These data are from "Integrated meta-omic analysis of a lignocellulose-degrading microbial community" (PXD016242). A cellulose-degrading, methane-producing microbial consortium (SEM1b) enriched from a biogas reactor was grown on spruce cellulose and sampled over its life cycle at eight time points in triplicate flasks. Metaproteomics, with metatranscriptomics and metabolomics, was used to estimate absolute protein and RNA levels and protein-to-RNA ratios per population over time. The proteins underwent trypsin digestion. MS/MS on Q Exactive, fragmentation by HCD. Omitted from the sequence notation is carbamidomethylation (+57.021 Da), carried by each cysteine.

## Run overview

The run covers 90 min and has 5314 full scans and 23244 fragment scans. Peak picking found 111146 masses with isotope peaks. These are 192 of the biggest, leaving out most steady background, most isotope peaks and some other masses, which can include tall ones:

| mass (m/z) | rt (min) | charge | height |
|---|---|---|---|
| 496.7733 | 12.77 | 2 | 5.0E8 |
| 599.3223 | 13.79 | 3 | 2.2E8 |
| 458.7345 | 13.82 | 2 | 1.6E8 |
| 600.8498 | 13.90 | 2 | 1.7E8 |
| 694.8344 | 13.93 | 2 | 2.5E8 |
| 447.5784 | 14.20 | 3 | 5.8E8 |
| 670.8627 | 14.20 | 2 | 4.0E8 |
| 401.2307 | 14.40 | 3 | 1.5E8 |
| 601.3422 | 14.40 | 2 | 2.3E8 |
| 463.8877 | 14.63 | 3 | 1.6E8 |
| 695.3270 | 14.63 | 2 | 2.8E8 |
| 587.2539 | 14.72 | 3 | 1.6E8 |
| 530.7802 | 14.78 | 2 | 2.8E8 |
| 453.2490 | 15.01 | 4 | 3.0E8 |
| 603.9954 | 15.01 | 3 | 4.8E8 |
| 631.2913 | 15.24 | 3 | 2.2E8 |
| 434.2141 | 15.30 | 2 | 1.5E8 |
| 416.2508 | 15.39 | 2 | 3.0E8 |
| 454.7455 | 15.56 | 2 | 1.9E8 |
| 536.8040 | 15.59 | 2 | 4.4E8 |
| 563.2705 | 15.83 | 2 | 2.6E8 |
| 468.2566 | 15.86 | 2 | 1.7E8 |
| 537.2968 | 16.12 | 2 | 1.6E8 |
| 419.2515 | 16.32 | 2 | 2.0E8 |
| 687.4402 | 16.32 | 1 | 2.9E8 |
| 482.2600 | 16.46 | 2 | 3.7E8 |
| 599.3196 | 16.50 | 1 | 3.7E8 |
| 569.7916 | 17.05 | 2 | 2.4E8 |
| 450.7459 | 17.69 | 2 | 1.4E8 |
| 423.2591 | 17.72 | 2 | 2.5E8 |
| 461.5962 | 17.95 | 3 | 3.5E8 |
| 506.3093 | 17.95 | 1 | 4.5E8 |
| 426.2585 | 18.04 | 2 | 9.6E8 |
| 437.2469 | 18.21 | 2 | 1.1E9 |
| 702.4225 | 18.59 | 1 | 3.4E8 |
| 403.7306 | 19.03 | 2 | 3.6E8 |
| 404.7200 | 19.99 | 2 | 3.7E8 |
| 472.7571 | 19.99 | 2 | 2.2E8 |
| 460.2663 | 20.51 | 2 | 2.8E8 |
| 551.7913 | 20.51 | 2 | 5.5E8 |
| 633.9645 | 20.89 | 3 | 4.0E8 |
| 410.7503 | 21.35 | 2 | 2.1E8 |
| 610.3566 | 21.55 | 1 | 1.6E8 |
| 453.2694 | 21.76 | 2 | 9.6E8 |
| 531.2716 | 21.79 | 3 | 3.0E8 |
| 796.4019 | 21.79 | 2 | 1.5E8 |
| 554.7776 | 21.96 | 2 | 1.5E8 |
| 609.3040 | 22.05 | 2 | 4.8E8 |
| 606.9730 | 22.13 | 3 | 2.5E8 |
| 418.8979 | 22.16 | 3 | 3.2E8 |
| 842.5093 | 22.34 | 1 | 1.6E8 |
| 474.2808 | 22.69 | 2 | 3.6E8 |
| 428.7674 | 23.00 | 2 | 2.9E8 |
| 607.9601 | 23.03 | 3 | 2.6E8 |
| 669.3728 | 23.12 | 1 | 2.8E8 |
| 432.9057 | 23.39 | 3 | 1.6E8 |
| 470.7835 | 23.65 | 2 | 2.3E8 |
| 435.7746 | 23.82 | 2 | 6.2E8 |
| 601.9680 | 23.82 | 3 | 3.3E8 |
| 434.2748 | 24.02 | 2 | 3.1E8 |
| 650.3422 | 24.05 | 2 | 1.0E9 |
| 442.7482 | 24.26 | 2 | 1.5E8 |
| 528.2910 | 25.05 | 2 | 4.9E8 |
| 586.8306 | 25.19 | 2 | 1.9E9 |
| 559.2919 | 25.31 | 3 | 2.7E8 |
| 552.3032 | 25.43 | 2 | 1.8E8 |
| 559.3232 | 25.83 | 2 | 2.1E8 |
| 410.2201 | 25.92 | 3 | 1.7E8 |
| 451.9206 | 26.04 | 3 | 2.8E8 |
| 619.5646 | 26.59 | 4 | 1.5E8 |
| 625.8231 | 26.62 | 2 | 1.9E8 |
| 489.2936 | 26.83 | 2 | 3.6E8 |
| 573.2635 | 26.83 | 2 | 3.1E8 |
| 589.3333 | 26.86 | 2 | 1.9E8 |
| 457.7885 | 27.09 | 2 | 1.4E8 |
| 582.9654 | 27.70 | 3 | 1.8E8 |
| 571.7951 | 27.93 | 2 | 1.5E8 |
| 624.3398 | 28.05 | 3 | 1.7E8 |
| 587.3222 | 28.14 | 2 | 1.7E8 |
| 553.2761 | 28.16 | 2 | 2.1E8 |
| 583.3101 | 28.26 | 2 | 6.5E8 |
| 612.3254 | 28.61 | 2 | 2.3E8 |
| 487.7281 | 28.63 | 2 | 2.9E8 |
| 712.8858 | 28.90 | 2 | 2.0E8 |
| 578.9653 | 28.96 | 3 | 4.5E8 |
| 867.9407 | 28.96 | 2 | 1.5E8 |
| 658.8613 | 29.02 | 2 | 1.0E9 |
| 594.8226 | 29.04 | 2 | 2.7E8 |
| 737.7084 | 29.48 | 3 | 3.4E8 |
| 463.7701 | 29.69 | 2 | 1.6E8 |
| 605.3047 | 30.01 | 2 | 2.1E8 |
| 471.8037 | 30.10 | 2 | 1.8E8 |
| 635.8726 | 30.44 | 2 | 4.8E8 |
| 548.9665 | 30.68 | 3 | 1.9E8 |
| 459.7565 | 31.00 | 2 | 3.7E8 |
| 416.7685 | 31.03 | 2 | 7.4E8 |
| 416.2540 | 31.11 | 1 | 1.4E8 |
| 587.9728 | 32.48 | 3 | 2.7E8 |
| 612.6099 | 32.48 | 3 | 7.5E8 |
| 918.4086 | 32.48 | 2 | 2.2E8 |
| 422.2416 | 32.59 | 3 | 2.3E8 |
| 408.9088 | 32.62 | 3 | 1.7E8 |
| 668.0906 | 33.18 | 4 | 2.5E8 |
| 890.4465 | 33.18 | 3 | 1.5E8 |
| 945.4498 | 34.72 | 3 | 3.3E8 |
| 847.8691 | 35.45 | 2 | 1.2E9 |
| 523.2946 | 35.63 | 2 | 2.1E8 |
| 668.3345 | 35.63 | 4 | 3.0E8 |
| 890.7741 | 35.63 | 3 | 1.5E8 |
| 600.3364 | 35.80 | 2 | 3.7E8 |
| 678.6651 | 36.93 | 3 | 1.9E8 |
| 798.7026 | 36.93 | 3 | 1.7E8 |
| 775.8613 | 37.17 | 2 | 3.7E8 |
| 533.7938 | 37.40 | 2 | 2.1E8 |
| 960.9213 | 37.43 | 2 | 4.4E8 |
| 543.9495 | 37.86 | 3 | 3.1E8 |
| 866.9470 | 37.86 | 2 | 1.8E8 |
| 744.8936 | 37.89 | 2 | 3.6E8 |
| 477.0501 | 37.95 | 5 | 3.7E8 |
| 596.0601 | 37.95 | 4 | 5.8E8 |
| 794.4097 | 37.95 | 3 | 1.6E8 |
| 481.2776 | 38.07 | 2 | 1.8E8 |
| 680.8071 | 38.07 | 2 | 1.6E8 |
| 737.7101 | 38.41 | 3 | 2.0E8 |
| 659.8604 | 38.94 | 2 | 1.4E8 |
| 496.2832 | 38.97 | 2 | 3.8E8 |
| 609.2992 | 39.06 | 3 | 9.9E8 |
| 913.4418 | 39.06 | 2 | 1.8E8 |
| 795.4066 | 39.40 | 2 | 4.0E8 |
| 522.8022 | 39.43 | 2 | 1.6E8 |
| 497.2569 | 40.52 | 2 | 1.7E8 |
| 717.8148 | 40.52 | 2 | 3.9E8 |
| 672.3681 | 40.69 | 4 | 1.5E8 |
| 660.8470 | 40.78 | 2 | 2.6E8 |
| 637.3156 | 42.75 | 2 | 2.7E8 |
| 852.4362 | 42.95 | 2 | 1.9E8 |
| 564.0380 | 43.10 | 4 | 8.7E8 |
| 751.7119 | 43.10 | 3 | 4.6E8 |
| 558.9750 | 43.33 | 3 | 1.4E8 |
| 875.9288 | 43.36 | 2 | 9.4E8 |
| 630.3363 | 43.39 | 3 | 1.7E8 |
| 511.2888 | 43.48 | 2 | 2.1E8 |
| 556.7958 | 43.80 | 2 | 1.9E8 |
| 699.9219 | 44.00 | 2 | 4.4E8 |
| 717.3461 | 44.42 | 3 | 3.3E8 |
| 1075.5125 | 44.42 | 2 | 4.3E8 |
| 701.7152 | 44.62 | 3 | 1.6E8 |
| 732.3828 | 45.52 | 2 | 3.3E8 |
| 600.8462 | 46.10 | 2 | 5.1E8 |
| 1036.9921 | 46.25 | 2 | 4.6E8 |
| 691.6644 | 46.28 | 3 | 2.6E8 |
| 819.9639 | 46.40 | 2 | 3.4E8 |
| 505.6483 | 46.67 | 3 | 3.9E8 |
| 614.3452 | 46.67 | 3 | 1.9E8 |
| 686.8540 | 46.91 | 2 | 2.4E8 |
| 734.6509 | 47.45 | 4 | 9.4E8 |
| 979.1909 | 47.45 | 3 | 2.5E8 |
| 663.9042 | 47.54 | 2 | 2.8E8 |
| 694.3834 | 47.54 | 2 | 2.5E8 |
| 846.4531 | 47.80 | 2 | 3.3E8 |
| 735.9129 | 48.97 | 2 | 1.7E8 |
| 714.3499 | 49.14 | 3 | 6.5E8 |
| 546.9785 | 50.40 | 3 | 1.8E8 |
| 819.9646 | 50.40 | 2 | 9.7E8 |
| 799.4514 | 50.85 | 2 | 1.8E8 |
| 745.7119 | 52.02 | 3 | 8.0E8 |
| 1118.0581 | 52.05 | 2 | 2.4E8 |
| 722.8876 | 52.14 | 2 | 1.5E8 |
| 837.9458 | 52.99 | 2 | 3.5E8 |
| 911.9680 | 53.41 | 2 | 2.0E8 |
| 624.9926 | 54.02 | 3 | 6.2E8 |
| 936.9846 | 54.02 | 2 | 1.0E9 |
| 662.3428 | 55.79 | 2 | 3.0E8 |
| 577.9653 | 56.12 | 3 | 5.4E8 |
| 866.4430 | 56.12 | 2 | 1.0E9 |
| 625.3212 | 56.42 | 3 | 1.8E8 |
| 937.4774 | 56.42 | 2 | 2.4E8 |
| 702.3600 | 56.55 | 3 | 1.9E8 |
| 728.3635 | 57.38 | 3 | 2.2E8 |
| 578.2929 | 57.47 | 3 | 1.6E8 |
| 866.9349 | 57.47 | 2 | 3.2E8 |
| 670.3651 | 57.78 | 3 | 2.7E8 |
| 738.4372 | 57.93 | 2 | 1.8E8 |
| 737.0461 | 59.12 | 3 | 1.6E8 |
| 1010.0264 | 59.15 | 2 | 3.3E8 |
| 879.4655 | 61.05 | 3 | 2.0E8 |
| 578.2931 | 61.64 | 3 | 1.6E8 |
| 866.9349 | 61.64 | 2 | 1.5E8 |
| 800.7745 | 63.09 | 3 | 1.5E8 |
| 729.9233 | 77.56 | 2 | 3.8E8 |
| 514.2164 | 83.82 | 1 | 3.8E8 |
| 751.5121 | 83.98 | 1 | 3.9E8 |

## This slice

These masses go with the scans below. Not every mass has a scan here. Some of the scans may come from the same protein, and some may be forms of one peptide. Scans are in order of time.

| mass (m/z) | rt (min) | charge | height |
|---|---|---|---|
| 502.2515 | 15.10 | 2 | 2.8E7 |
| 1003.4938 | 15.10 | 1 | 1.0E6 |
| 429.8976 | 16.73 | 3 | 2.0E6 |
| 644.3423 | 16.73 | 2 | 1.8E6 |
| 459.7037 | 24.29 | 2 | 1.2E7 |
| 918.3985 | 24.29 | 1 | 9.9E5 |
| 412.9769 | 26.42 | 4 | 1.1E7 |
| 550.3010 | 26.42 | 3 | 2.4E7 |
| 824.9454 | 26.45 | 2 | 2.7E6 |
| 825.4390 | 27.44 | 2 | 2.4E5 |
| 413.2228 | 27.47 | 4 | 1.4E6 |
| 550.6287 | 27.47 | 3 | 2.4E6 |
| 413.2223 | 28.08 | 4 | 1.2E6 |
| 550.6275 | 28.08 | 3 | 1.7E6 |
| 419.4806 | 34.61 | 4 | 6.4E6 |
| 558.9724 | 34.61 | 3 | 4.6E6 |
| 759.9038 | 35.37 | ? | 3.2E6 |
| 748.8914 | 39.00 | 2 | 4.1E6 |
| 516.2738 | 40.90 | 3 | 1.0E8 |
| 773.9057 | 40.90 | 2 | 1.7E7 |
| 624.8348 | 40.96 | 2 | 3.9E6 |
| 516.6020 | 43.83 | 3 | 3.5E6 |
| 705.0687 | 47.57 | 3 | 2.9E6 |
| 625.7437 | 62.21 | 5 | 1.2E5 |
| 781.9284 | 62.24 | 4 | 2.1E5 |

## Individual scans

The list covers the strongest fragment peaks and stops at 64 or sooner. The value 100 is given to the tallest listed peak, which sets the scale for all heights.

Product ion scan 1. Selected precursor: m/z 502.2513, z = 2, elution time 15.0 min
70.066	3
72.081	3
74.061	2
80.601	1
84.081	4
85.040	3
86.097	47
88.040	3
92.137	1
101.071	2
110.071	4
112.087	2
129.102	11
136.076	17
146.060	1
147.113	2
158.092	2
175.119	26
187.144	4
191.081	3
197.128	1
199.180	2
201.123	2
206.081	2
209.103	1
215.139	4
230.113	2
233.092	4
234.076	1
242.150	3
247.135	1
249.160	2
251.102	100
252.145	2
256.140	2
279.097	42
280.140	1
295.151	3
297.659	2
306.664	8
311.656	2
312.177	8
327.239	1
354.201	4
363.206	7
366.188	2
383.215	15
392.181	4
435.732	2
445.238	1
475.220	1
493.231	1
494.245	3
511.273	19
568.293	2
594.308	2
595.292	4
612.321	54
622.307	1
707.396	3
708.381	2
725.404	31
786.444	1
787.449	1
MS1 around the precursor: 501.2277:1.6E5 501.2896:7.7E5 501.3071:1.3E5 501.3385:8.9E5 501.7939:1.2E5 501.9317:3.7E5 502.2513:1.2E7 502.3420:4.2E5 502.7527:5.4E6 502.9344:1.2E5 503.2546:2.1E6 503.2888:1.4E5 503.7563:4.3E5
Assignment: DYLTQAHR [high]
Interpreted peaks:
70.066	3	none
72.081	3	none
74.061	2	immonium T
80.601	1	none
84.081	4	none
85.040	3	none
86.097	47	immonium L/I
88.040	3	a1
92.137	1	none
101.071	2	immonium Q
110.071	4	immonium H
112.087	2	immonium R-NH3
129.102	11	none
136.076	17	immonium Y
146.060	1	none
147.113	2	none
158.092	2	y1-NH3
175.119	26	y1
187.144	4	internal-LT-CO
191.081	3	none
197.128	1	internal-LT-H2O
199.180	2	none
201.123	2	none
206.081	2	none
209.103	1	internal-AH
215.139	4	internal-LT
230.113	2	internal-TQ
233.092	4	none
234.076	1	none
242.150	3	none
247.135	1	none
249.160	2	none
251.102	100	a2
252.145	2	none
256.140	2	y4^2
279.097	42	b2
280.140	1	none
295.151	3	y2-NH3
297.659	2	y5-H2O^2
306.664	8	y5^2
311.656	2	none
312.177	8	y2
327.239	1	none
354.201	4	y6-H2O^2
363.206	7	y6^2
366.188	2	y3-NH3
383.215	15	y3
392.181	4	b3
435.732	2	y7-H2O^2
445.238	1	none
475.220	1	b4-H2O
493.231	1	b4
494.245	3	y4-NH3
511.273	19	y4
568.293	2	none
594.308	2	y5-H2O
595.292	4	y5-NH3
612.321	54	y5
622.307	1	none
707.396	3	y6-H2O
708.381	2	y6-NH3
725.404	31	y6
786.444	1	none
787.449	1	none

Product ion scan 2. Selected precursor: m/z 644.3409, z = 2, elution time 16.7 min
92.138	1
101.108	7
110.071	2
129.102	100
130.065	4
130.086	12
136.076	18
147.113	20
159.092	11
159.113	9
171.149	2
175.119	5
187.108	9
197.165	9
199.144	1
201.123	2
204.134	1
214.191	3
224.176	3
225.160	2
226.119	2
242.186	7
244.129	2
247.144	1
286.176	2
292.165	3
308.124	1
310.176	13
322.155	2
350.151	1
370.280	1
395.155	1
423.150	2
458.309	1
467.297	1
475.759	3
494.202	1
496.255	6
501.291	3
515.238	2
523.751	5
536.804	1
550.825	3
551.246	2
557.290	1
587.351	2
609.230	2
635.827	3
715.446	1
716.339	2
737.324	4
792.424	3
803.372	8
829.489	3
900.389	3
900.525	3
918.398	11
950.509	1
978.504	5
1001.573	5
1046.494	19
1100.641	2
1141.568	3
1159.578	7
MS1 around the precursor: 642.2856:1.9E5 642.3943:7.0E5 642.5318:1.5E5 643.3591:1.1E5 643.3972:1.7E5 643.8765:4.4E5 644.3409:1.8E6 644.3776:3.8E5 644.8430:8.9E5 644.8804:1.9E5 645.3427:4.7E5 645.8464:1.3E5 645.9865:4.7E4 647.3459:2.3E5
Assignment: KIKDSGYWYK [high]
Interpreted peaks:
92.138	1	none
101.108	7	a1
110.071	2	none
129.102	100	y1-H2O
130.065	4	none
130.086	12	y1-NH3
136.076	18	immonium Y
147.113	20	y1
159.092	11	immonium W
159.113	9	none
171.149	2	none
175.119	5	none
187.108	9	none
197.165	9	none
199.144	1	none
201.123	2	none
204.134	1	none
214.191	3	a2
224.176	3	b2-H2O
225.160	2	b2-NH3
226.119	2	none
242.186	7	b2
244.129	2	internal-KD
247.144	1	none
286.176	2	none
292.165	3	y2-H2O
308.124	1	internal-SGY
310.176	13	y2
322.155	2	internal-YW-CO
350.151	1	internal-YW
370.280	1	b3
395.155	1	none
423.150	2	internal-DSGY
458.309	1	none
467.297	1	b4-H2O
475.759	3	none
494.202	1	internal-SGYW
496.255	6	y3
501.291	3	none
515.238	2	y8-NH3^2
523.751	5	y8^2
536.804	1	none
550.825	3	none
551.246	2	none
557.290	1	none
587.351	2	none
609.230	2	none
635.827	3	p-NH3^2
715.446	1	none
716.339	2	y5
737.324	4	none
792.424	3	b7
803.372	8	y6
829.489	3	none
900.389	3	y7-H2O
900.525	3	none
918.398	11	y7
950.509	1	a8
978.504	5	b8
1001.573	5	none
1046.494	19	y8
1100.641	2	none
1141.568	3	b9
1159.578	7	y9

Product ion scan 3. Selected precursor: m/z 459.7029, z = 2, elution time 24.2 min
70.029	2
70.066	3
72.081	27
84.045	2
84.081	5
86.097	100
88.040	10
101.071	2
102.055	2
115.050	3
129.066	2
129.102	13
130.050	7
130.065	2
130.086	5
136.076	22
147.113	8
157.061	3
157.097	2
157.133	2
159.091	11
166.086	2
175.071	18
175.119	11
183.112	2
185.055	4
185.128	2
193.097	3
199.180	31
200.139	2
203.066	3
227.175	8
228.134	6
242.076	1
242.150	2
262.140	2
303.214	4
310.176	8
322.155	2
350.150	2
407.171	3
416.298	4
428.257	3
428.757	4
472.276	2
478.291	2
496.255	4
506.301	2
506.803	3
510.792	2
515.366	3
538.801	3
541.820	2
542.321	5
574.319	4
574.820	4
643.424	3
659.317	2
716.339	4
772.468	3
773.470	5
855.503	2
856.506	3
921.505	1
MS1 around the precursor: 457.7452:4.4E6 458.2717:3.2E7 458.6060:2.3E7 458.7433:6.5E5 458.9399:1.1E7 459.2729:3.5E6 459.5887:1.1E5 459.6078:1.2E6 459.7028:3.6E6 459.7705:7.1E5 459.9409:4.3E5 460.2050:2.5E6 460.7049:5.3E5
Against scan 2, the neutral mass is about 369.28 Da lighter. Recurring here: scan 2's y1, y2, y3 and y5.
Assignment: DSGYWYK [high]
Interpreted peaks:
70.029	2	none
70.066	3	none
72.081	27	none
84.045	2	none
84.081	5	immonium K-NH3
86.097	100	none
88.040	10	a1
101.071	2	none
102.055	2	none
115.050	3	none
129.066	2	none
129.102	13	y1-H2O
130.050	7	none
130.065	2	none
130.086	5	y1-NH3
136.076	22	immonium Y
147.113	8	y1
157.061	3	none
157.097	2	none
157.133	2	none
159.091	11	immonium W
166.086	2	none
175.071	18	a2
175.119	11	none
183.112	2	none
185.055	4	b2-H2O
185.128	2	none
193.097	3	none
199.180	31	none
200.139	2	none
203.066	3	b2
227.175	8	none
228.134	6	none
242.076	1	b3-H2O
242.150	2	none
262.140	2	none
303.214	4	none
310.176	8	y2
322.155	2	none
350.150	2	none
407.171	3	internal-GYW
416.298	4	none
428.257	3	none
428.757	4	none
472.276	2	none
478.291	2	none
496.255	4	y3
506.301	2	none
506.803	3	none
510.792	2	none
515.366	3	none
538.801	3	none
541.820	2	none
542.321	5	none
574.319	4	none
574.820	4	none
643.424	3	none
659.317	2	y4
716.339	4	y5
772.468	3	none
773.470	5	none
855.503	2	none
856.506	3	none
921.505	1	none
Another precursor seems to contribute: LLAGVM(+15.99)EQVIKR [z=3] - y1 175.12, b2 227.18, y2 303.21, y3 416.30, y4 515.37, y5 643.42, y6 772.47

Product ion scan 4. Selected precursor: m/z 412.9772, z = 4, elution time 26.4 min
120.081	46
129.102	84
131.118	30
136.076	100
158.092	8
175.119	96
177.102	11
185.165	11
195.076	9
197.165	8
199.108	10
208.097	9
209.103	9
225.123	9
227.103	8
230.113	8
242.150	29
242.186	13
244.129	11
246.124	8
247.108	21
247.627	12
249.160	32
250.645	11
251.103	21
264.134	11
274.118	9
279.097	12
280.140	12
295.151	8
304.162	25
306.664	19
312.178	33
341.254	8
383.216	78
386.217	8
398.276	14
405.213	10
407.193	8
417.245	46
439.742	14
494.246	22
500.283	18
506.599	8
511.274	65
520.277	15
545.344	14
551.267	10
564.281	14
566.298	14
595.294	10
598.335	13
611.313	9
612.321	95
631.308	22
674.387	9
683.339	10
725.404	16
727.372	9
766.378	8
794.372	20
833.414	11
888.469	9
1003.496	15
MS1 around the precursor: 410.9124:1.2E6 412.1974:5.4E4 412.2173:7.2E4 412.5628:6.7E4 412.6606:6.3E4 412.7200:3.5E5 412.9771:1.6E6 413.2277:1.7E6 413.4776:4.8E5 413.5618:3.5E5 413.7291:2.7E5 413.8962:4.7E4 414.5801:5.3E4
Against scan 1, this peptide measures about 645.39 Da heavier. Recurring here: scan 1's y1, y2, y3, y4, y5, y5^2 and y6.
Assignment: IQYLKDYLTQAHR [high]
Interpreted peaks:
120.081	46	none
129.102	84	none
131.118	30	none
136.076	100	immonium Y
158.092	8	y1-NH3
175.119	96	y1
177.102	11	none
185.165	11	none
195.076	9	none
197.165	8	none
199.108	10	none
208.097	9	none
209.103	9	internal-AH
225.123	9	b2-NH3
227.103	8	none
230.113	8	internal-TQ
242.150	29	b2
242.186	13	internal-LK
244.129	11	internal-KD
246.124	8	none
247.108	21	none
247.627	12	y4-NH3^2
249.160	32	none
250.645	11	none
251.103	21	internal-DY-CO
264.134	11	none
274.118	9	none
279.097	12	internal-DY
280.140	12	none
295.151	8	y2-NH3
304.162	25	none
306.664	19	y5^2
312.178	33	y2
341.254	8	none
383.216	78	y3
386.217	8	none
398.276	14	none
405.213	10	b3
407.193	8	internal-KDY
417.245	46	none
439.742	14	none
494.246	22	y4-NH3
500.283	18	b4-H2O
506.599	8	none
511.274	65	y4
520.277	15	internal-YLKD
545.344	14	none
551.267	10	none
564.281	14	none
566.298	14	y9^2
595.294	10	y5-NH3
598.335	13	none
611.313	9	none
612.321	95	y5
631.308	22	none
674.387	9	none
683.339	10	none
725.404	16	y6
727.372	9	none
766.378	8	none
794.372	20	none
833.414	11	none
888.469	9	y7
1003.496	15	y8

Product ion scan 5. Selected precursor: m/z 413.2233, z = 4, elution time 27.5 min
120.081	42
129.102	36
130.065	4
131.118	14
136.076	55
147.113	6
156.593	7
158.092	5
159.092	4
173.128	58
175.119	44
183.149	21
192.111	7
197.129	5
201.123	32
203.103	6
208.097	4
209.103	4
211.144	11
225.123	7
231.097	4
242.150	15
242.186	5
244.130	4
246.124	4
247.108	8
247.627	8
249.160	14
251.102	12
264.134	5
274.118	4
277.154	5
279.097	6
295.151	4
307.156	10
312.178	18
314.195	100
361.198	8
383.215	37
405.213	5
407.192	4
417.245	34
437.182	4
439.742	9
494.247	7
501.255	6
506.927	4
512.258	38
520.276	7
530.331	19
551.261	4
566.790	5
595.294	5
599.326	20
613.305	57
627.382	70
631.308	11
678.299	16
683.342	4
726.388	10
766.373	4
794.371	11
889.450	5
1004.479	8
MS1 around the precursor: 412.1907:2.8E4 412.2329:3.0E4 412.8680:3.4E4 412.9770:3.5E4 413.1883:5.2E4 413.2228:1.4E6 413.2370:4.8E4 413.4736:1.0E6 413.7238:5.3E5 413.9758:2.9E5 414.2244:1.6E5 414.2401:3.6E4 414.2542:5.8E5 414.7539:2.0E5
Against scan 4, the neutral mass is about 0.98 Da heavier. Shared peaks include scan 4's b2, b3, y1, y2 and y3. Shifted by that mass, divided by the ion's charge: scan 4's y4 to 512.26, y5 to 613.31, y5^2 to 307.16, y6 to 726.39, y7 to 889.45.
Assignment: IQYLKDYLTQ(+0.98)AHR [high]
Interpreted peaks:
120.081	42	none
129.102	36	none
130.065	4	none
131.118	14	none
136.076	55	immonium Y
147.113	6	none
156.593	7	y2^2
158.092	5	y1-NH3
159.092	4	none
173.128	58	none
175.119	44	y1
183.149	21	none
192.111	7	y3^2
197.129	5	none
201.123	32	none
203.103	6	none
208.097	4	none
209.103	4	none
211.144	11	none
225.123	7	b2-NH3
231.097	4	none
242.150	15	b2
242.186	5	none
244.130	4	none
246.124	4	none
247.108	8	none
247.627	8	none
249.160	14	none
251.102	12	none
264.134	5	none
274.118	4	none
277.154	5	none
279.097	6	none
295.151	4	y2-NH3
307.156	10	y5^2
312.178	18	y2
314.195	100	none
361.198	8	none
383.215	37	y3
405.213	5	b3
407.192	4	internal-KDY
417.245	34	none
437.182	4	none
439.742	9	none
494.247	7	y4-H2O
501.255	6	none
506.927	4	none
512.258	38	y4
520.276	7	internal-YLKD
530.331	19	none
551.261	4	none
566.790	5	y9^2
595.294	5	y5-H2O
599.326	20	none
613.305	57	y5
627.382	70	none
631.308	11	none
678.299	16	none
683.342	4	none
726.388	10	y6
766.373	4	none
794.371	11	none
889.450	5	y7
1004.479	8	y8

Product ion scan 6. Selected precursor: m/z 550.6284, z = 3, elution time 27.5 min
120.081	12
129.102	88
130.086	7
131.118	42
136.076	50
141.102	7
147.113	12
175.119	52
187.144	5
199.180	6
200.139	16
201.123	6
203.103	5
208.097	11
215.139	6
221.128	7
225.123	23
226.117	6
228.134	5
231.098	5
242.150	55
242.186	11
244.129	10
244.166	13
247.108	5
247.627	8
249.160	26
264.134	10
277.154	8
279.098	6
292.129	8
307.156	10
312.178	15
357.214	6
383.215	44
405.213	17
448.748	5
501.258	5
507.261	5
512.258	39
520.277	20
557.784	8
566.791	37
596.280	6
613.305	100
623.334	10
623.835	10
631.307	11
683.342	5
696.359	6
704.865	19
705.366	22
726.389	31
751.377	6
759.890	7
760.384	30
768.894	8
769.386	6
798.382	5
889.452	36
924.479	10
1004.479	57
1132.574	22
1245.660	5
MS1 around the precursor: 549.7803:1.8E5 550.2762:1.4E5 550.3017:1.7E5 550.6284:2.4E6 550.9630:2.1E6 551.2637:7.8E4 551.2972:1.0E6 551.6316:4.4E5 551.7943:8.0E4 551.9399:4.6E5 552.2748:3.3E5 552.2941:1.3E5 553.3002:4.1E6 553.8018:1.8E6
Same neutral mass as scan 5, at another charge and at about the same time. Shared peaks include that scan's y3, y4, y5, y5^2, y6, y7, y8 and y9^2.
Assignment: IQYLKDYLTQ(+0.98)AHR [high]
Interpreted peaks:
120.081	12	none
129.102	88	none
130.086	7	none
131.118	42	none
136.076	50	immonium Y
141.102	7	none
147.113	12	none
175.119	52	y1
187.144	5	internal-LT-CO
199.180	6	none
200.139	16	none
201.123	6	none
203.103	5	internal-TQ(+0.98)-CO
208.097	11	none
215.139	6	internal-LT
221.128	7	none
225.123	23	b2-NH3
226.117	6	none
228.134	5	none
231.098	5	internal-TQ(+0.98)
242.150	55	b2
242.186	11	internal-LK
244.129	10	internal-KD
244.166	13	none
247.108	5	none
247.627	8	none
249.160	26	internal-YL-CO
264.134	10	internal-QY-CO
277.154	8	internal-YL
279.098	6	internal-DY
292.129	8	internal-QY
307.156	10	y5^2
312.178	15	y2
357.214	6	internal-LKD
383.215	44	y3
405.213	17	b3
448.748	5	none
501.258	5	none
507.261	5	none
512.258	39	y4
520.277	20	internal-YLKD
557.784	8	y9-H2O^2
566.791	37	y9^2
596.280	6	y5-NH3
613.305	100	y5
623.334	10	y10^2
623.835	10	y10^2 M+1
631.307	11	none
683.342	5	none
696.359	6	none
704.865	19	y11^2
705.366	22	y11^2 M+1
726.389	31	y6
751.377	6	none
759.890	7	y12-H2O^2
760.384	30	y12-NH3^2
768.894	8	y12^2
769.386	6	none
798.382	5	none
889.452	36	y7
924.479	10	b7
1004.479	57	y8
1132.574	22	y9
1245.660	5	y10

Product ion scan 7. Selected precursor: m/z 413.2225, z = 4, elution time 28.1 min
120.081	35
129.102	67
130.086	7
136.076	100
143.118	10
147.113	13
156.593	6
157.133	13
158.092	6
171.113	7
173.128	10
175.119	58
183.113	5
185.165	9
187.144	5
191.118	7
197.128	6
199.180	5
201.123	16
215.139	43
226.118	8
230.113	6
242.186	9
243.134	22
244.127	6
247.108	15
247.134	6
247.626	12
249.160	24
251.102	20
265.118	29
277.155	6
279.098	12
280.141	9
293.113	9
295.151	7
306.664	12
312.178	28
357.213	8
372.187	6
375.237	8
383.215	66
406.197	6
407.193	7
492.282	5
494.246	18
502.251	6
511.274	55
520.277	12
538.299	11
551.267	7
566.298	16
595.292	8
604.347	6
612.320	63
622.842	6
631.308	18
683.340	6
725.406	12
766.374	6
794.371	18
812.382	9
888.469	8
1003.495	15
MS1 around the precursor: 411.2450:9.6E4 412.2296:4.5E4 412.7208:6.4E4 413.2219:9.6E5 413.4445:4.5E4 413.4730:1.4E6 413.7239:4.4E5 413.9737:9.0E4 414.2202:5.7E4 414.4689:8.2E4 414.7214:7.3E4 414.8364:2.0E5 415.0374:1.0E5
The same neutral mass as scan 6, at another charge. A modification may sit on another residue here, which would move the fragments between the two sites. Recurring here: that scan's y1, y2 and y3.
Assignment: IQ(+0.98)YLKDYLTQAHR [high]
Interpreted peaks:
120.081	35	none
129.102	67	none
130.086	7	none
136.076	100	immonium Y
143.118	10	none
147.113	13	none
156.593	6	y2^2
157.133	13	none
158.092	6	y1-NH3
171.113	7	none
173.128	10	none
175.119	58	y1
183.113	5	none
185.165	9	none
187.144	5	none
191.118	7	none
197.128	6	none
199.180	5	none
201.123	16	none
215.139	43	a2
226.118	8	none
230.113	6	internal-TQ
242.186	9	internal-LK
243.134	22	b2
244.127	6	internal-KD
247.108	15	none
247.134	6	none
247.626	12	y4-NH3^2
249.160	24	internal-YL-CO
251.102	20	internal-DY-CO
265.118	29	internal-Q(+0.98)Y-CO
277.155	6	internal-YL
279.098	12	internal-DY
280.141	9	none
293.113	9	internal-Q(+0.98)Y
295.151	7	y2-NH3
306.664	12	y5^2
312.178	28	y2
357.213	8	internal-LKD
372.187	6	none
375.237	8	none
383.215	66	y3
406.197	6	b3
407.193	7	internal-KDY
492.282	5	none
494.246	18	y4-NH3
502.251	6	y8^2
511.274	55	y4
520.277	12	internal-YLKD
538.299	11	none
551.267	7	none
566.298	16	y9^2
595.292	8	y5-NH3
604.347	6	none
612.320	63	y5
622.842	6	y10^2
631.308	18	none
683.340	6	none
725.406	12	y6
766.374	6	none
794.371	18	none
812.382	9	none
888.469	8	y7
1003.495	15	y8

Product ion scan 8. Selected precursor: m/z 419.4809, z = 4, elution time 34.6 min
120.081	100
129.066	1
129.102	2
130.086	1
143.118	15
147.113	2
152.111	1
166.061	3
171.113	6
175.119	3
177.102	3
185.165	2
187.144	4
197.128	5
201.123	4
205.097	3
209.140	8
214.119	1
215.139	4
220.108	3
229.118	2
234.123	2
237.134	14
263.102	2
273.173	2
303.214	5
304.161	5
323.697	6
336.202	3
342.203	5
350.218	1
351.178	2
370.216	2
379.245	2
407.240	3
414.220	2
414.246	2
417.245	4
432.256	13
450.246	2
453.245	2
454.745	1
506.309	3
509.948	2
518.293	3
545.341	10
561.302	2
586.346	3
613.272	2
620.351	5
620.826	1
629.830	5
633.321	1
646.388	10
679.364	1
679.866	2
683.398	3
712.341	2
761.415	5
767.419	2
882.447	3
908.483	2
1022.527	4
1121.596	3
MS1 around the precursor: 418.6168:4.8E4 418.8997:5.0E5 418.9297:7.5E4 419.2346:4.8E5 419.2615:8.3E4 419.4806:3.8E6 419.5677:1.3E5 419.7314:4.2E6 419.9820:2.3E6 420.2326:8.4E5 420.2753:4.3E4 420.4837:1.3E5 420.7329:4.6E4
Assignment: FGIVHVNFDTLERK [high]
Interpreted peaks:
120.081	100	immonium F
129.066	1	none
129.102	2	y1-H2O
130.086	1	y1-NH3
143.118	15	internal-GI-CO
147.113	2	y1
152.111	1	y2^2
166.061	3	none
171.113	6	internal-GI
175.119	3	none
177.102	3	a2
185.165	2	none
187.144	4	internal-TL-CO
197.128	5	internal-TL-H2O
201.123	4	none
205.097	3	b2
209.140	8	internal-VH-CO
214.119	1	internal-VN
215.139	4	internal-TL
220.108	3	none
229.118	2	none
234.123	2	none
237.134	14	internal-VH
263.102	2	internal-FD
273.173	2	y4^2
303.214	5	y2
304.161	5	none
323.697	6	y5^2
336.202	3	internal-VHV
342.203	5	none
350.218	1	internal-IVH
351.178	2	internal-HVN
370.216	2	none
379.245	2	none
407.240	3	internal-GIVH
414.220	2	none
414.246	2	y3-H2O
417.245	4	b4
432.256	13	y3
450.246	2	internal-VHVN
453.245	2	y11^3
454.745	1	y7^2
506.309	3	none
509.948	2	y13^3
518.293	3	none
545.341	10	y4
561.302	2	y9^2
586.346	3	none
613.272	2	none
620.351	5	none
620.826	1	y10-H2O^2
629.830	5	y10^2
633.321	1	none
646.388	10	y5
679.364	1	y11^2
679.866	2	y11^2 M+1
683.398	3	none
712.341	2	none
761.415	5	y6
767.419	2	b7
882.447	3	none
908.483	2	y7
1022.527	4	y8
1121.596	3	y9

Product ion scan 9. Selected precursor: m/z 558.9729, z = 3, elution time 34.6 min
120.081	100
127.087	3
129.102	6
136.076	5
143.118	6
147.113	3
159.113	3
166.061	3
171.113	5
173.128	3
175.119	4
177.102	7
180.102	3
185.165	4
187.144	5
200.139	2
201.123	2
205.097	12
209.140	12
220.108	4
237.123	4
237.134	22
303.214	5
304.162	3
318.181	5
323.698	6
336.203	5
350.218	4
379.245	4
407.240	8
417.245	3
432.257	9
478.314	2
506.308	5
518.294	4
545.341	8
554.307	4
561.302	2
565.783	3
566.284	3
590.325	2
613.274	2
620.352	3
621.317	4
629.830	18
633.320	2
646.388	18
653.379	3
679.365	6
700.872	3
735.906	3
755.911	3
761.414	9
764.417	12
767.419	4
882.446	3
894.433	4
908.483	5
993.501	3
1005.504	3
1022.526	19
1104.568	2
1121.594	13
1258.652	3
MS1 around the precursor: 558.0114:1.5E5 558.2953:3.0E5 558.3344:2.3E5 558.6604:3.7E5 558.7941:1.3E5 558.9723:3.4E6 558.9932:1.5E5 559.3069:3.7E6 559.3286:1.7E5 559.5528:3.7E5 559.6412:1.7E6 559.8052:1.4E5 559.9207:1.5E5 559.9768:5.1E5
The same neutral mass as scan 8, at another charge and at about the same time. The peaks in common include scan 8's y5^2, y6, y7, y8, y9, y9^2, y10^2 and y11^2.
Assignment: FGIVHVNFDTLERK [high]
Interpreted peaks:
120.081	100	immonium F
127.087	3	none
129.102	6	y1-H2O
136.076	5	none
143.118	6	internal-GI-CO
147.113	3	y1
159.113	3	none
166.061	3	none
171.113	5	internal-GI
173.128	3	none
175.119	4	none
177.102	7	a2
180.102	3	none
185.165	4	none
187.144	5	none
200.139	2	none
201.123	2	none
205.097	12	b2
209.140	12	internal-VH-CO
220.108	4	none
237.123	4	none
237.134	22	internal-VH
303.214	5	y2
304.162	3	none
318.181	5	b3
323.698	6	y5^2
336.203	5	internal-VHV
350.218	4	internal-IVH
379.245	4	none
407.240	8	internal-GIVH
417.245	3	b4
432.257	9	y3
478.314	2	none
506.308	5	none
518.294	4	none
545.341	8	y4
554.307	4	b5
561.302	2	y9^2
565.783	3	b10^2
566.284	3	b10^2 M+1
590.325	2	none
613.274	2	none
620.352	3	none
621.317	4	y10-NH3^2
629.830	18	y10^2
633.320	2	none
646.388	18	y5
653.379	3	b6
679.365	6	y11^2
700.872	3	none
735.906	3	y12^2
755.911	3	y13-NH3^2
761.414	9	y6
764.417	12	y13^2
767.419	4	b7
882.446	3	none
894.433	4	none
908.483	5	y7
993.501	3	none
1005.504	3	y8-NH3
1022.526	19	y8
1104.568	2	y9-NH3
1121.594	13	y9
1258.652	3	y10

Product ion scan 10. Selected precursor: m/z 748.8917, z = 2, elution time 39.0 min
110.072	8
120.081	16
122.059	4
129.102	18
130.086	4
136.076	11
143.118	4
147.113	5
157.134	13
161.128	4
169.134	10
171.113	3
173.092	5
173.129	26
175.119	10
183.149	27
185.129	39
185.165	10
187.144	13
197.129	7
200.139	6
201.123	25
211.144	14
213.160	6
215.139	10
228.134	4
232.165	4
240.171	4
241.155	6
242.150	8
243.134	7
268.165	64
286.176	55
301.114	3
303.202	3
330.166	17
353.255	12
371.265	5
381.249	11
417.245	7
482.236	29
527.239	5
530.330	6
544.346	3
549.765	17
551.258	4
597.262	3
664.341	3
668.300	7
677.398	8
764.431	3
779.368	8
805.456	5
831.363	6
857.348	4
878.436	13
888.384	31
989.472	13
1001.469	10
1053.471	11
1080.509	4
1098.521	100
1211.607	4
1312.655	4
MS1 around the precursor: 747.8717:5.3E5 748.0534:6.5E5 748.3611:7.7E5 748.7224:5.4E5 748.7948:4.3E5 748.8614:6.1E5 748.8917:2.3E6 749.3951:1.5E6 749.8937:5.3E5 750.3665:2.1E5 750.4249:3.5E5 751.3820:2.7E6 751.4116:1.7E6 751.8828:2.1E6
Assignment: none found

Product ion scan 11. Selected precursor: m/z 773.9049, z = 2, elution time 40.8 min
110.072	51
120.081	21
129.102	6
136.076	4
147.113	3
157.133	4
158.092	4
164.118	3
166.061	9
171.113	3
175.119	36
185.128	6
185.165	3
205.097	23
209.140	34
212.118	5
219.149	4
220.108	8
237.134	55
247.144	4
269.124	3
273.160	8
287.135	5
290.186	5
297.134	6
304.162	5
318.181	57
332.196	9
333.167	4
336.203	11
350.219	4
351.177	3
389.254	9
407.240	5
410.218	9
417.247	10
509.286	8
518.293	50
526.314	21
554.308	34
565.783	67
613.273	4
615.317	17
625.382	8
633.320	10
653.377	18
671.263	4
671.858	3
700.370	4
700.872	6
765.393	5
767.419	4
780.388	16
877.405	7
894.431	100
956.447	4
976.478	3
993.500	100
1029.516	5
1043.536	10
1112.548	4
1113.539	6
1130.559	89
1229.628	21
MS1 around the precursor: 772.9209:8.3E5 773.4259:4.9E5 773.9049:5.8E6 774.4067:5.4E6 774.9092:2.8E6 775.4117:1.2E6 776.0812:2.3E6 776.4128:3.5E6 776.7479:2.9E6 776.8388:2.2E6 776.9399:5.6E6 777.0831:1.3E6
Compared with scan 8, the neutral mass is about 128.10 Da lighter. Shared peaks include scan 8's b2, b4 and b7. Moved by the same mass: that scan's y2 to 175.12 (y1 here), y3 to 304.16 (y2 here), y5 to 518.29 (y4 here), y6 to 633.32 (y5 here), y7 to 780.39 (y6 here).
Assignment: FGIVHVNFDTLER [high]
Interpreted peaks:
110.072	51	immonium H
120.081	21	immonium F
129.102	6	none
136.076	4	none
147.113	3	none
157.133	4	none
158.092	4	y1-NH3
164.118	3	none
166.061	9	none
171.113	3	internal-GI
175.119	36	y1
185.128	6	none
185.165	3	none
205.097	23	b2
209.140	34	internal-VH-CO
212.118	5	none
219.149	4	none
220.108	8	none
237.134	55	internal-VH
247.144	4	none
269.124	3	none
273.160	8	none
287.135	5	y2-NH3
290.186	5	a3
297.134	6	none
304.162	5	y2
318.181	57	b3
332.196	9	none
333.167	4	none
336.203	11	internal-VHV
350.219	4	internal-IVH
351.177	3	internal-HVN
389.254	9	a4
407.240	5	internal-GIVH
410.218	9	none
417.247	10	b4
509.286	8	none
518.293	50	y4
526.314	21	a5
554.308	34	b5
565.783	67	b10^2
613.273	4	none
615.317	17	y10^2
625.382	8	a6
633.320	10	y5
653.377	18	b6
671.263	4	none
671.858	3	y11^2
700.370	4	y12^2
700.872	6	y12^2 M+1
765.393	5	p-NH3^2
767.419	4	b7
780.388	16	y6
877.405	7	y7-NH3
894.431	100	y7
956.447	4	none
976.478	3	y8-NH3
993.500	100	y8
1029.516	5	b9
1043.536	10	none
1112.548	4	b10-H2O
1113.539	6	b10-NH3
1130.559	89	b10
1229.628	21	y10

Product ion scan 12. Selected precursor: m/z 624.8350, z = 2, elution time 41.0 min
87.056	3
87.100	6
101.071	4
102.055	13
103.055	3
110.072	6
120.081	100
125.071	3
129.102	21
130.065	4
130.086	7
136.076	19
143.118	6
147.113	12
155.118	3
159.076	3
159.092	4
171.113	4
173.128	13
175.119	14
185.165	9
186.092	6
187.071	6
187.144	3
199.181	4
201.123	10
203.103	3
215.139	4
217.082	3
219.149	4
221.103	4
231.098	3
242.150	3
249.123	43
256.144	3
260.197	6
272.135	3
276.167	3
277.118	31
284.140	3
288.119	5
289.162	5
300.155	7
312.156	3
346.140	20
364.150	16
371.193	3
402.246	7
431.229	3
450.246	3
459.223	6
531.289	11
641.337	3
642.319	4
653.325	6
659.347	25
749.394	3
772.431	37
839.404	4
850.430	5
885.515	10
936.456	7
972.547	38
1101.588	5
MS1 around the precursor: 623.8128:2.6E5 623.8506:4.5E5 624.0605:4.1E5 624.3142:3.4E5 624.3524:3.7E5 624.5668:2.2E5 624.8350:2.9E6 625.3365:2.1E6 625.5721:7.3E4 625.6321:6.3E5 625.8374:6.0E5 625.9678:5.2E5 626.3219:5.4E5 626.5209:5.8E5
Assignment: unknown

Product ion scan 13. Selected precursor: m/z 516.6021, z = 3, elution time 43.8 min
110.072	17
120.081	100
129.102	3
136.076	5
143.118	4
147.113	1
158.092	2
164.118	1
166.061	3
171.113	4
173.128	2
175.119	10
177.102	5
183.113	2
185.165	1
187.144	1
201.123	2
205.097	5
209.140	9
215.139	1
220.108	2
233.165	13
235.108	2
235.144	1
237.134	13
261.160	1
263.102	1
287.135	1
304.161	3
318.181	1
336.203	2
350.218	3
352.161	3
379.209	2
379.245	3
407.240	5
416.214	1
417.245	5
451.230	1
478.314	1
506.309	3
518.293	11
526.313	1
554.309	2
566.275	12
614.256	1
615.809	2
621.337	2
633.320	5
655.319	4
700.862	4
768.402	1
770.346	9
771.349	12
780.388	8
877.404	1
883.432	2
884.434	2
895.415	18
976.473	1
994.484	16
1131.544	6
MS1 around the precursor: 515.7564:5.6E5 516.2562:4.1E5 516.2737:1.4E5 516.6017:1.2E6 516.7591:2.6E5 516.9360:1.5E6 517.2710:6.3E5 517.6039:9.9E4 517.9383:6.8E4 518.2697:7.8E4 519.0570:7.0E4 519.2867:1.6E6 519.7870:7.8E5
Against scan 11, this peptide measures about 0.99 Da heavier. Recurring here: that scan's b3, b4, b5, y1, y2, y4, y5 and y6. Shifted by that mass, divided by the ion's charge: that scan's b7 to 768.40, b10 to 1131.54, b10^2 to 566.28, y7 to 895.42, y8 to 994.48.
Assignment: FGIVHVN(+0.98)FDTLER [high]
Interpreted peaks:
110.072	17	immonium H
120.081	100	immonium F
129.102	3	none
136.076	5	none
143.118	4	internal-GI-CO
147.113	1	none
158.092	2	y1-NH3
164.118	1	none
166.061	3	none
171.113	4	internal-GI
173.128	2	none
175.119	10	y1
177.102	5	a2
183.113	2	none
185.165	1	none
187.144	1	internal-TL-CO
201.123	2	none
205.097	5	b2
209.140	9	internal-VH-CO
215.139	1	internal-TL
220.108	2	none
233.165	13	none
235.108	2	internal-N(+0.98)F-CO
235.144	1	none
237.134	13	internal-VH
261.160	1	none
263.102	1	internal-N(+0.98)F
287.135	1	y2-NH3
304.161	3	y2
318.181	1	b3
336.203	2	internal-VHV
350.218	3	internal-IVH
352.161	3	internal-HVN(+0.98)
379.209	2	none
379.245	3	none
407.240	5	internal-GIVH
416.214	1	none
417.245	5	b4
451.230	1	internal-VHVN(+0.98)
478.314	1	none
506.309	3	none
518.293	11	y4
526.313	1	a5
554.309	2	b5
566.275	12	b10^2
614.256	1	none
615.809	2	y10^2
621.337	2	none
633.320	5	y5
655.319	4	none
700.862	4	y12^2
768.402	1	b7
770.346	9	none
771.349	12	none
780.388	8	y6
877.404	1	y7-H2O
883.432	2	none
884.434	2	none
895.415	18	y7
976.473	1	y8-H2O
994.484	16	y8
1131.544	6	b10

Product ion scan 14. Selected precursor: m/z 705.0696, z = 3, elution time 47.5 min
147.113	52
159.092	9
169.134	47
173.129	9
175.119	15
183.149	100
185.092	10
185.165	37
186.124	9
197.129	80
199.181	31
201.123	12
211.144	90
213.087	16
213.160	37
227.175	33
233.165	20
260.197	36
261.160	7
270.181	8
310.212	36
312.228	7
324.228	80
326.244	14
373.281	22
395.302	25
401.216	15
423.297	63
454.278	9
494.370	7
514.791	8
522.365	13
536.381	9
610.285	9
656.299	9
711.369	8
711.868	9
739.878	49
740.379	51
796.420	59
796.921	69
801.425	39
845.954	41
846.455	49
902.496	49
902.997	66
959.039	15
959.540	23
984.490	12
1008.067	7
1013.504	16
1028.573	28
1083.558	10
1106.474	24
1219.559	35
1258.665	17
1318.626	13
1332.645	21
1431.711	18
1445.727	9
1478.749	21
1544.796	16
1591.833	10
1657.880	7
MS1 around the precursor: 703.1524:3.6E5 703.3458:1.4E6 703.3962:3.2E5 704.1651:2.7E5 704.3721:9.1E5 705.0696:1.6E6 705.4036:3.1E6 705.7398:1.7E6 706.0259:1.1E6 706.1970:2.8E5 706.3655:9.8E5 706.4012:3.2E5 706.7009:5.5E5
Assignment: VPILVLGYTEPSRAEDIIK [high]
Interpreted peaks:
147.113	52	y1
159.092	9	none
169.134	47	a2
173.129	9	none
175.119	15	none
183.149	100	none
185.092	10	none
185.165	37	none
186.124	9	none
197.129	80	b2
199.181	31	none
201.123	12	none
211.144	90	none
213.087	16	none
213.160	37	none
227.175	33	none
233.165	20	none
260.197	36	y2
261.160	7	none
270.181	8	internal-VLG
310.212	36	b3
312.228	7	none
324.228	80	internal-PIL
326.244	14	internal-ILV
373.281	22	y3
395.302	25	a4
401.216	15	none
423.297	63	b4
454.278	9	none
494.370	7	a5
514.791	8	y9^2
522.365	13	b5
536.381	9	internal-PILVL
610.285	9	none
656.299	9	internal-PSRAED
711.369	8	y12^2
711.868	9	y12^2 M+1
739.878	49	y13^2
740.379	51	y13^2 M+1
796.420	59	y14^2
796.921	69	y14^2 M+1
801.425	39	none
845.954	41	y15^2
846.455	49	y15^2 M+1
902.496	49	y16^2
902.997	66	y16^2 M+1
959.039	15	y17^2
959.540	23	y17^2 M+1
984.490	12	none
1008.067	7	none
1013.504	16	none
1028.573	28	y9
1083.558	10	none
1106.474	24	none
1219.559	35	none
1258.665	17	y11
1318.626	13	none
1332.645	21	none
1431.711	18	none
1445.727	9	none
1478.749	21	y13
1544.796	16	none
1591.833	10	y14
1657.880	7	none

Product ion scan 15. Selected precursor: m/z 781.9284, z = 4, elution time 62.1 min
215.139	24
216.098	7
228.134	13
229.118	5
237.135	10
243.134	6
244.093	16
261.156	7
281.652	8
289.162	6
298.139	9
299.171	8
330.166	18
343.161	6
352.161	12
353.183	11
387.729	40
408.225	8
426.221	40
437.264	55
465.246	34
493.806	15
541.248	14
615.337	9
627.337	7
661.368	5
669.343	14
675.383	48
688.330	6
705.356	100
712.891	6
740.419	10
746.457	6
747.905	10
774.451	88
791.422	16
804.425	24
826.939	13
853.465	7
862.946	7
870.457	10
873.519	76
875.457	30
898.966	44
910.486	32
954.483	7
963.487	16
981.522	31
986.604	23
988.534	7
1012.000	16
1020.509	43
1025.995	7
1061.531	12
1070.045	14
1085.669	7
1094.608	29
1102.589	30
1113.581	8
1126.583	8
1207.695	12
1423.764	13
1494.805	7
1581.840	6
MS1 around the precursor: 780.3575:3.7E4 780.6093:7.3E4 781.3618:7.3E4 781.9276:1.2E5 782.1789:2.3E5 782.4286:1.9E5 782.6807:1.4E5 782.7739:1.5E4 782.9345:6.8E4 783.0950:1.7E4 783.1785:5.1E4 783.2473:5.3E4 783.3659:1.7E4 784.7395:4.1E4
Assignment: HVDIPLVVLVNEGSASASEILAGAIKDHNR [high]
Interpreted peaks:
215.139	24	internal-EI-CO
216.098	7	internal-GSA
228.134	13	none
229.118	5	internal-DI
237.135	10	b2
243.134	6	internal-EI
244.093	16	internal-NE
261.156	7	none
281.652	8	b5^2
289.162	6	y2
298.139	9	none
299.171	8	none
330.166	18	internal-SEI
343.161	6	internal-VNE
352.161	12	b3
353.183	11	none
387.729	40	b7^2
408.225	8	none
426.221	40	y3
437.264	55	b8^2
465.246	34	b4
493.806	15	b9^2
541.248	14	y4
615.337	9	none
627.337	7	none
661.368	5	none
669.343	14	y5
675.383	48	b6
688.330	6	none
705.356	100	none
712.891	6	none
740.419	10	none
746.457	6	a7
747.905	10	y14^2
774.451	88	b7
791.422	16	y15^2
804.425	24	none
826.939	13	y16^2
853.465	7	y7
862.946	7	none
870.457	10	y17^2
873.519	76	b8
875.457	30	none
898.966	44	y18^2
910.486	32	y8
954.483	7	y19-H2O^2
963.487	16	y19^2
981.522	31	y9
986.604	23	b9
988.534	7	none
1012.000	16	y20-NH3^2
1020.509	43	y20^2
1025.995	7	none
1061.531	12	y21-NH3^2
1070.045	14	y21^2
1085.669	7	b10
1094.608	29	y10
1102.589	30	none
1113.581	8	none
1126.583	8	y22^2
1207.695	12	y11
1423.764	13	y13
1494.805	7	y14
1581.840	6	y15

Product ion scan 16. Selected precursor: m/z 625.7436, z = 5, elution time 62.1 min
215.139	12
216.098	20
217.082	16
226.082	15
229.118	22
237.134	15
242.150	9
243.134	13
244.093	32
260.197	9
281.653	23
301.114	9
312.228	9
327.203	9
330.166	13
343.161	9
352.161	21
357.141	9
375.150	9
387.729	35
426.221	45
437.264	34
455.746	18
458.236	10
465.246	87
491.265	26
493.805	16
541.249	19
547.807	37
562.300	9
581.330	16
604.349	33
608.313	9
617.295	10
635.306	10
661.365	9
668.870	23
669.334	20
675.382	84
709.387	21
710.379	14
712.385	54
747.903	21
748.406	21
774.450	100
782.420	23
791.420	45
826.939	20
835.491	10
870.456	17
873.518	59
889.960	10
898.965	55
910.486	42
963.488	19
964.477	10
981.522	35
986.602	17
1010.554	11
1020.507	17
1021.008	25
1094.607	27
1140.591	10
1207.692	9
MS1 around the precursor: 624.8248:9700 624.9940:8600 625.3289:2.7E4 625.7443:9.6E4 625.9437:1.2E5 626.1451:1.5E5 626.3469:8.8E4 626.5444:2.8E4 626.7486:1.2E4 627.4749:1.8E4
The same neutral mass as scan 15, at another charge and at about the same time. Recurring here: scan 15's y11, y14^2, y15^2, y16^2, y17^2, y18^2, y19^2 and y20^2.
Assignment: HVDIPLVVLVNEGSASASEILAGAIKDHNR [high]
Interpreted peaks:
215.139	12	internal-EI-CO
216.098	20	internal-GSA
217.082	16	internal-SE
226.082	15	internal-NE-H2O
229.118	22	internal-DI
237.134	15	b2
242.150	9	internal-LAG
243.134	13	internal-EI
244.093	32	internal-NE
260.197	9	none
281.653	23	b5^2
301.114	9	internal-NEG
312.228	9	internal-LVV
327.203	9	internal-LVN
330.166	13	internal-SEI
343.161	9	internal-VNE
352.161	21	b3
357.141	9	none
375.150	9	internal-SASE
387.729	35	b7^2
426.221	45	y3
437.264	34	b8^2
455.746	18	y8^2
458.236	10	none
465.246	87	b4
491.265	26	y9^2
493.805	16	b9^2
541.249	19	y4
547.807	37	y10^2
562.300	9	b5
581.330	16	none
604.349	33	y11^2
608.313	9	none
617.295	10	none
635.306	10	none
661.365	9	none
668.870	23	y12^2
669.334	20	none
675.382	84	b6
709.387	21	none
710.379	14	none
712.385	54	y13^2
747.903	21	y14^2
748.406	21	y14^2 M+1
774.450	100	b7
782.420	23	y6
791.420	45	y15^2
826.939	20	y16^2
835.491	10	none
870.456	17	y17^2
873.518	59	b8
889.960	10	y18-H2O^2
898.965	55	y18^2
910.486	42	y8
963.488	19	y19^2
964.477	10	none
981.522	35	y9
986.602	17	b9
1010.554	11	none
1020.507	17	y20^2
1021.008	25	y20^2 M+1
1094.607	27	y10
1140.591	10	none
1207.692	9	y11

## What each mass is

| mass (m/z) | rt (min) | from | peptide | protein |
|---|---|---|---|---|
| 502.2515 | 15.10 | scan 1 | DYLTQAHR | bglA |
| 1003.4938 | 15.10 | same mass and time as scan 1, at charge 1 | DYLTQAHR | bglA |
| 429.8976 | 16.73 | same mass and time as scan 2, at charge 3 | KIKDSGYWYK | bglA |
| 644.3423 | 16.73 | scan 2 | KIKDSGYWYK | bglA |
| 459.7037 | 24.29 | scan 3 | DSGYWYK | bglA |
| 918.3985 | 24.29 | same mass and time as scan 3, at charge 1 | DSGYWYK | bglA |
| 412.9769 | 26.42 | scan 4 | IQYLKDYLTQAHR | bglA |
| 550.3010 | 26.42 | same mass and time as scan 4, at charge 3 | IQYLKDYLTQAHR | bglA |
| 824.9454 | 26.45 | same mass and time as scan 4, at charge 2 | IQYLKDYLTQAHR | bglA |
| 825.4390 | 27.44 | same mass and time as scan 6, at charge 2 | IQYLKDYLTQ(+0.98)AHR | bglA |
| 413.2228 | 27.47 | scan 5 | IQYLKDYLTQ(+0.98)AHR | bglA |
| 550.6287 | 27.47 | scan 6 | IQYLKDYLTQ(+0.98)AHR | bglA |
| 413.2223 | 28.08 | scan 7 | IQ(+0.98)YLKDYLTQAHR | bglA |
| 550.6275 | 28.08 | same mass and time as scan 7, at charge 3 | IQ(+0.98)YLKDYLTQAHR | bglA |
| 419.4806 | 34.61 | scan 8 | FGIVHVNFDTLERK | bglA |
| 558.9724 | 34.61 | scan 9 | FGIVHVNFDTLERK | bglA |
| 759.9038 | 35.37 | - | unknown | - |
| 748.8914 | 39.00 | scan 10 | unknown | - |
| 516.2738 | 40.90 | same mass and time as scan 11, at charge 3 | FGIVHVNFDTLER | bglA |
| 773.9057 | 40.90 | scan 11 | FGIVHVNFDTLER | bglA |
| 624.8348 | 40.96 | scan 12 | unknown | - |
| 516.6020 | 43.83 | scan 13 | FGIVHVN(+0.98)FDTLER | bglA |
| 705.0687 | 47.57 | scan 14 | VPILVLGYTEPSRAEDIIK | alr |
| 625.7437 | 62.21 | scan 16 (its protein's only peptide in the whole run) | HVDIPLVVLVNEGSASASEILAGAIKDHNR | C-terminal processing peptidase-3. Serine peptidase. MEROPS family S41A (A0A1H2V0N8) (rests on one peptide) |
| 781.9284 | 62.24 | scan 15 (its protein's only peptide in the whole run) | HVDIPLVVLVNEGSASASEILAGAIKDHNR | C-terminal processing peptidase-3. Serine peptidase. MEROPS family S41A (A0A1H2V0N8) (rests on one peptide) |

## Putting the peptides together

- Scans 1, 2, 3, 4, 5, 6, 7, 8, 9, 11 and 13: 6 peptides of Beta-glucosidase A (bglA, P26208, Acetivibrio thermocellus). These scans cover residues 376-388 and 418-440 of its 448 residues.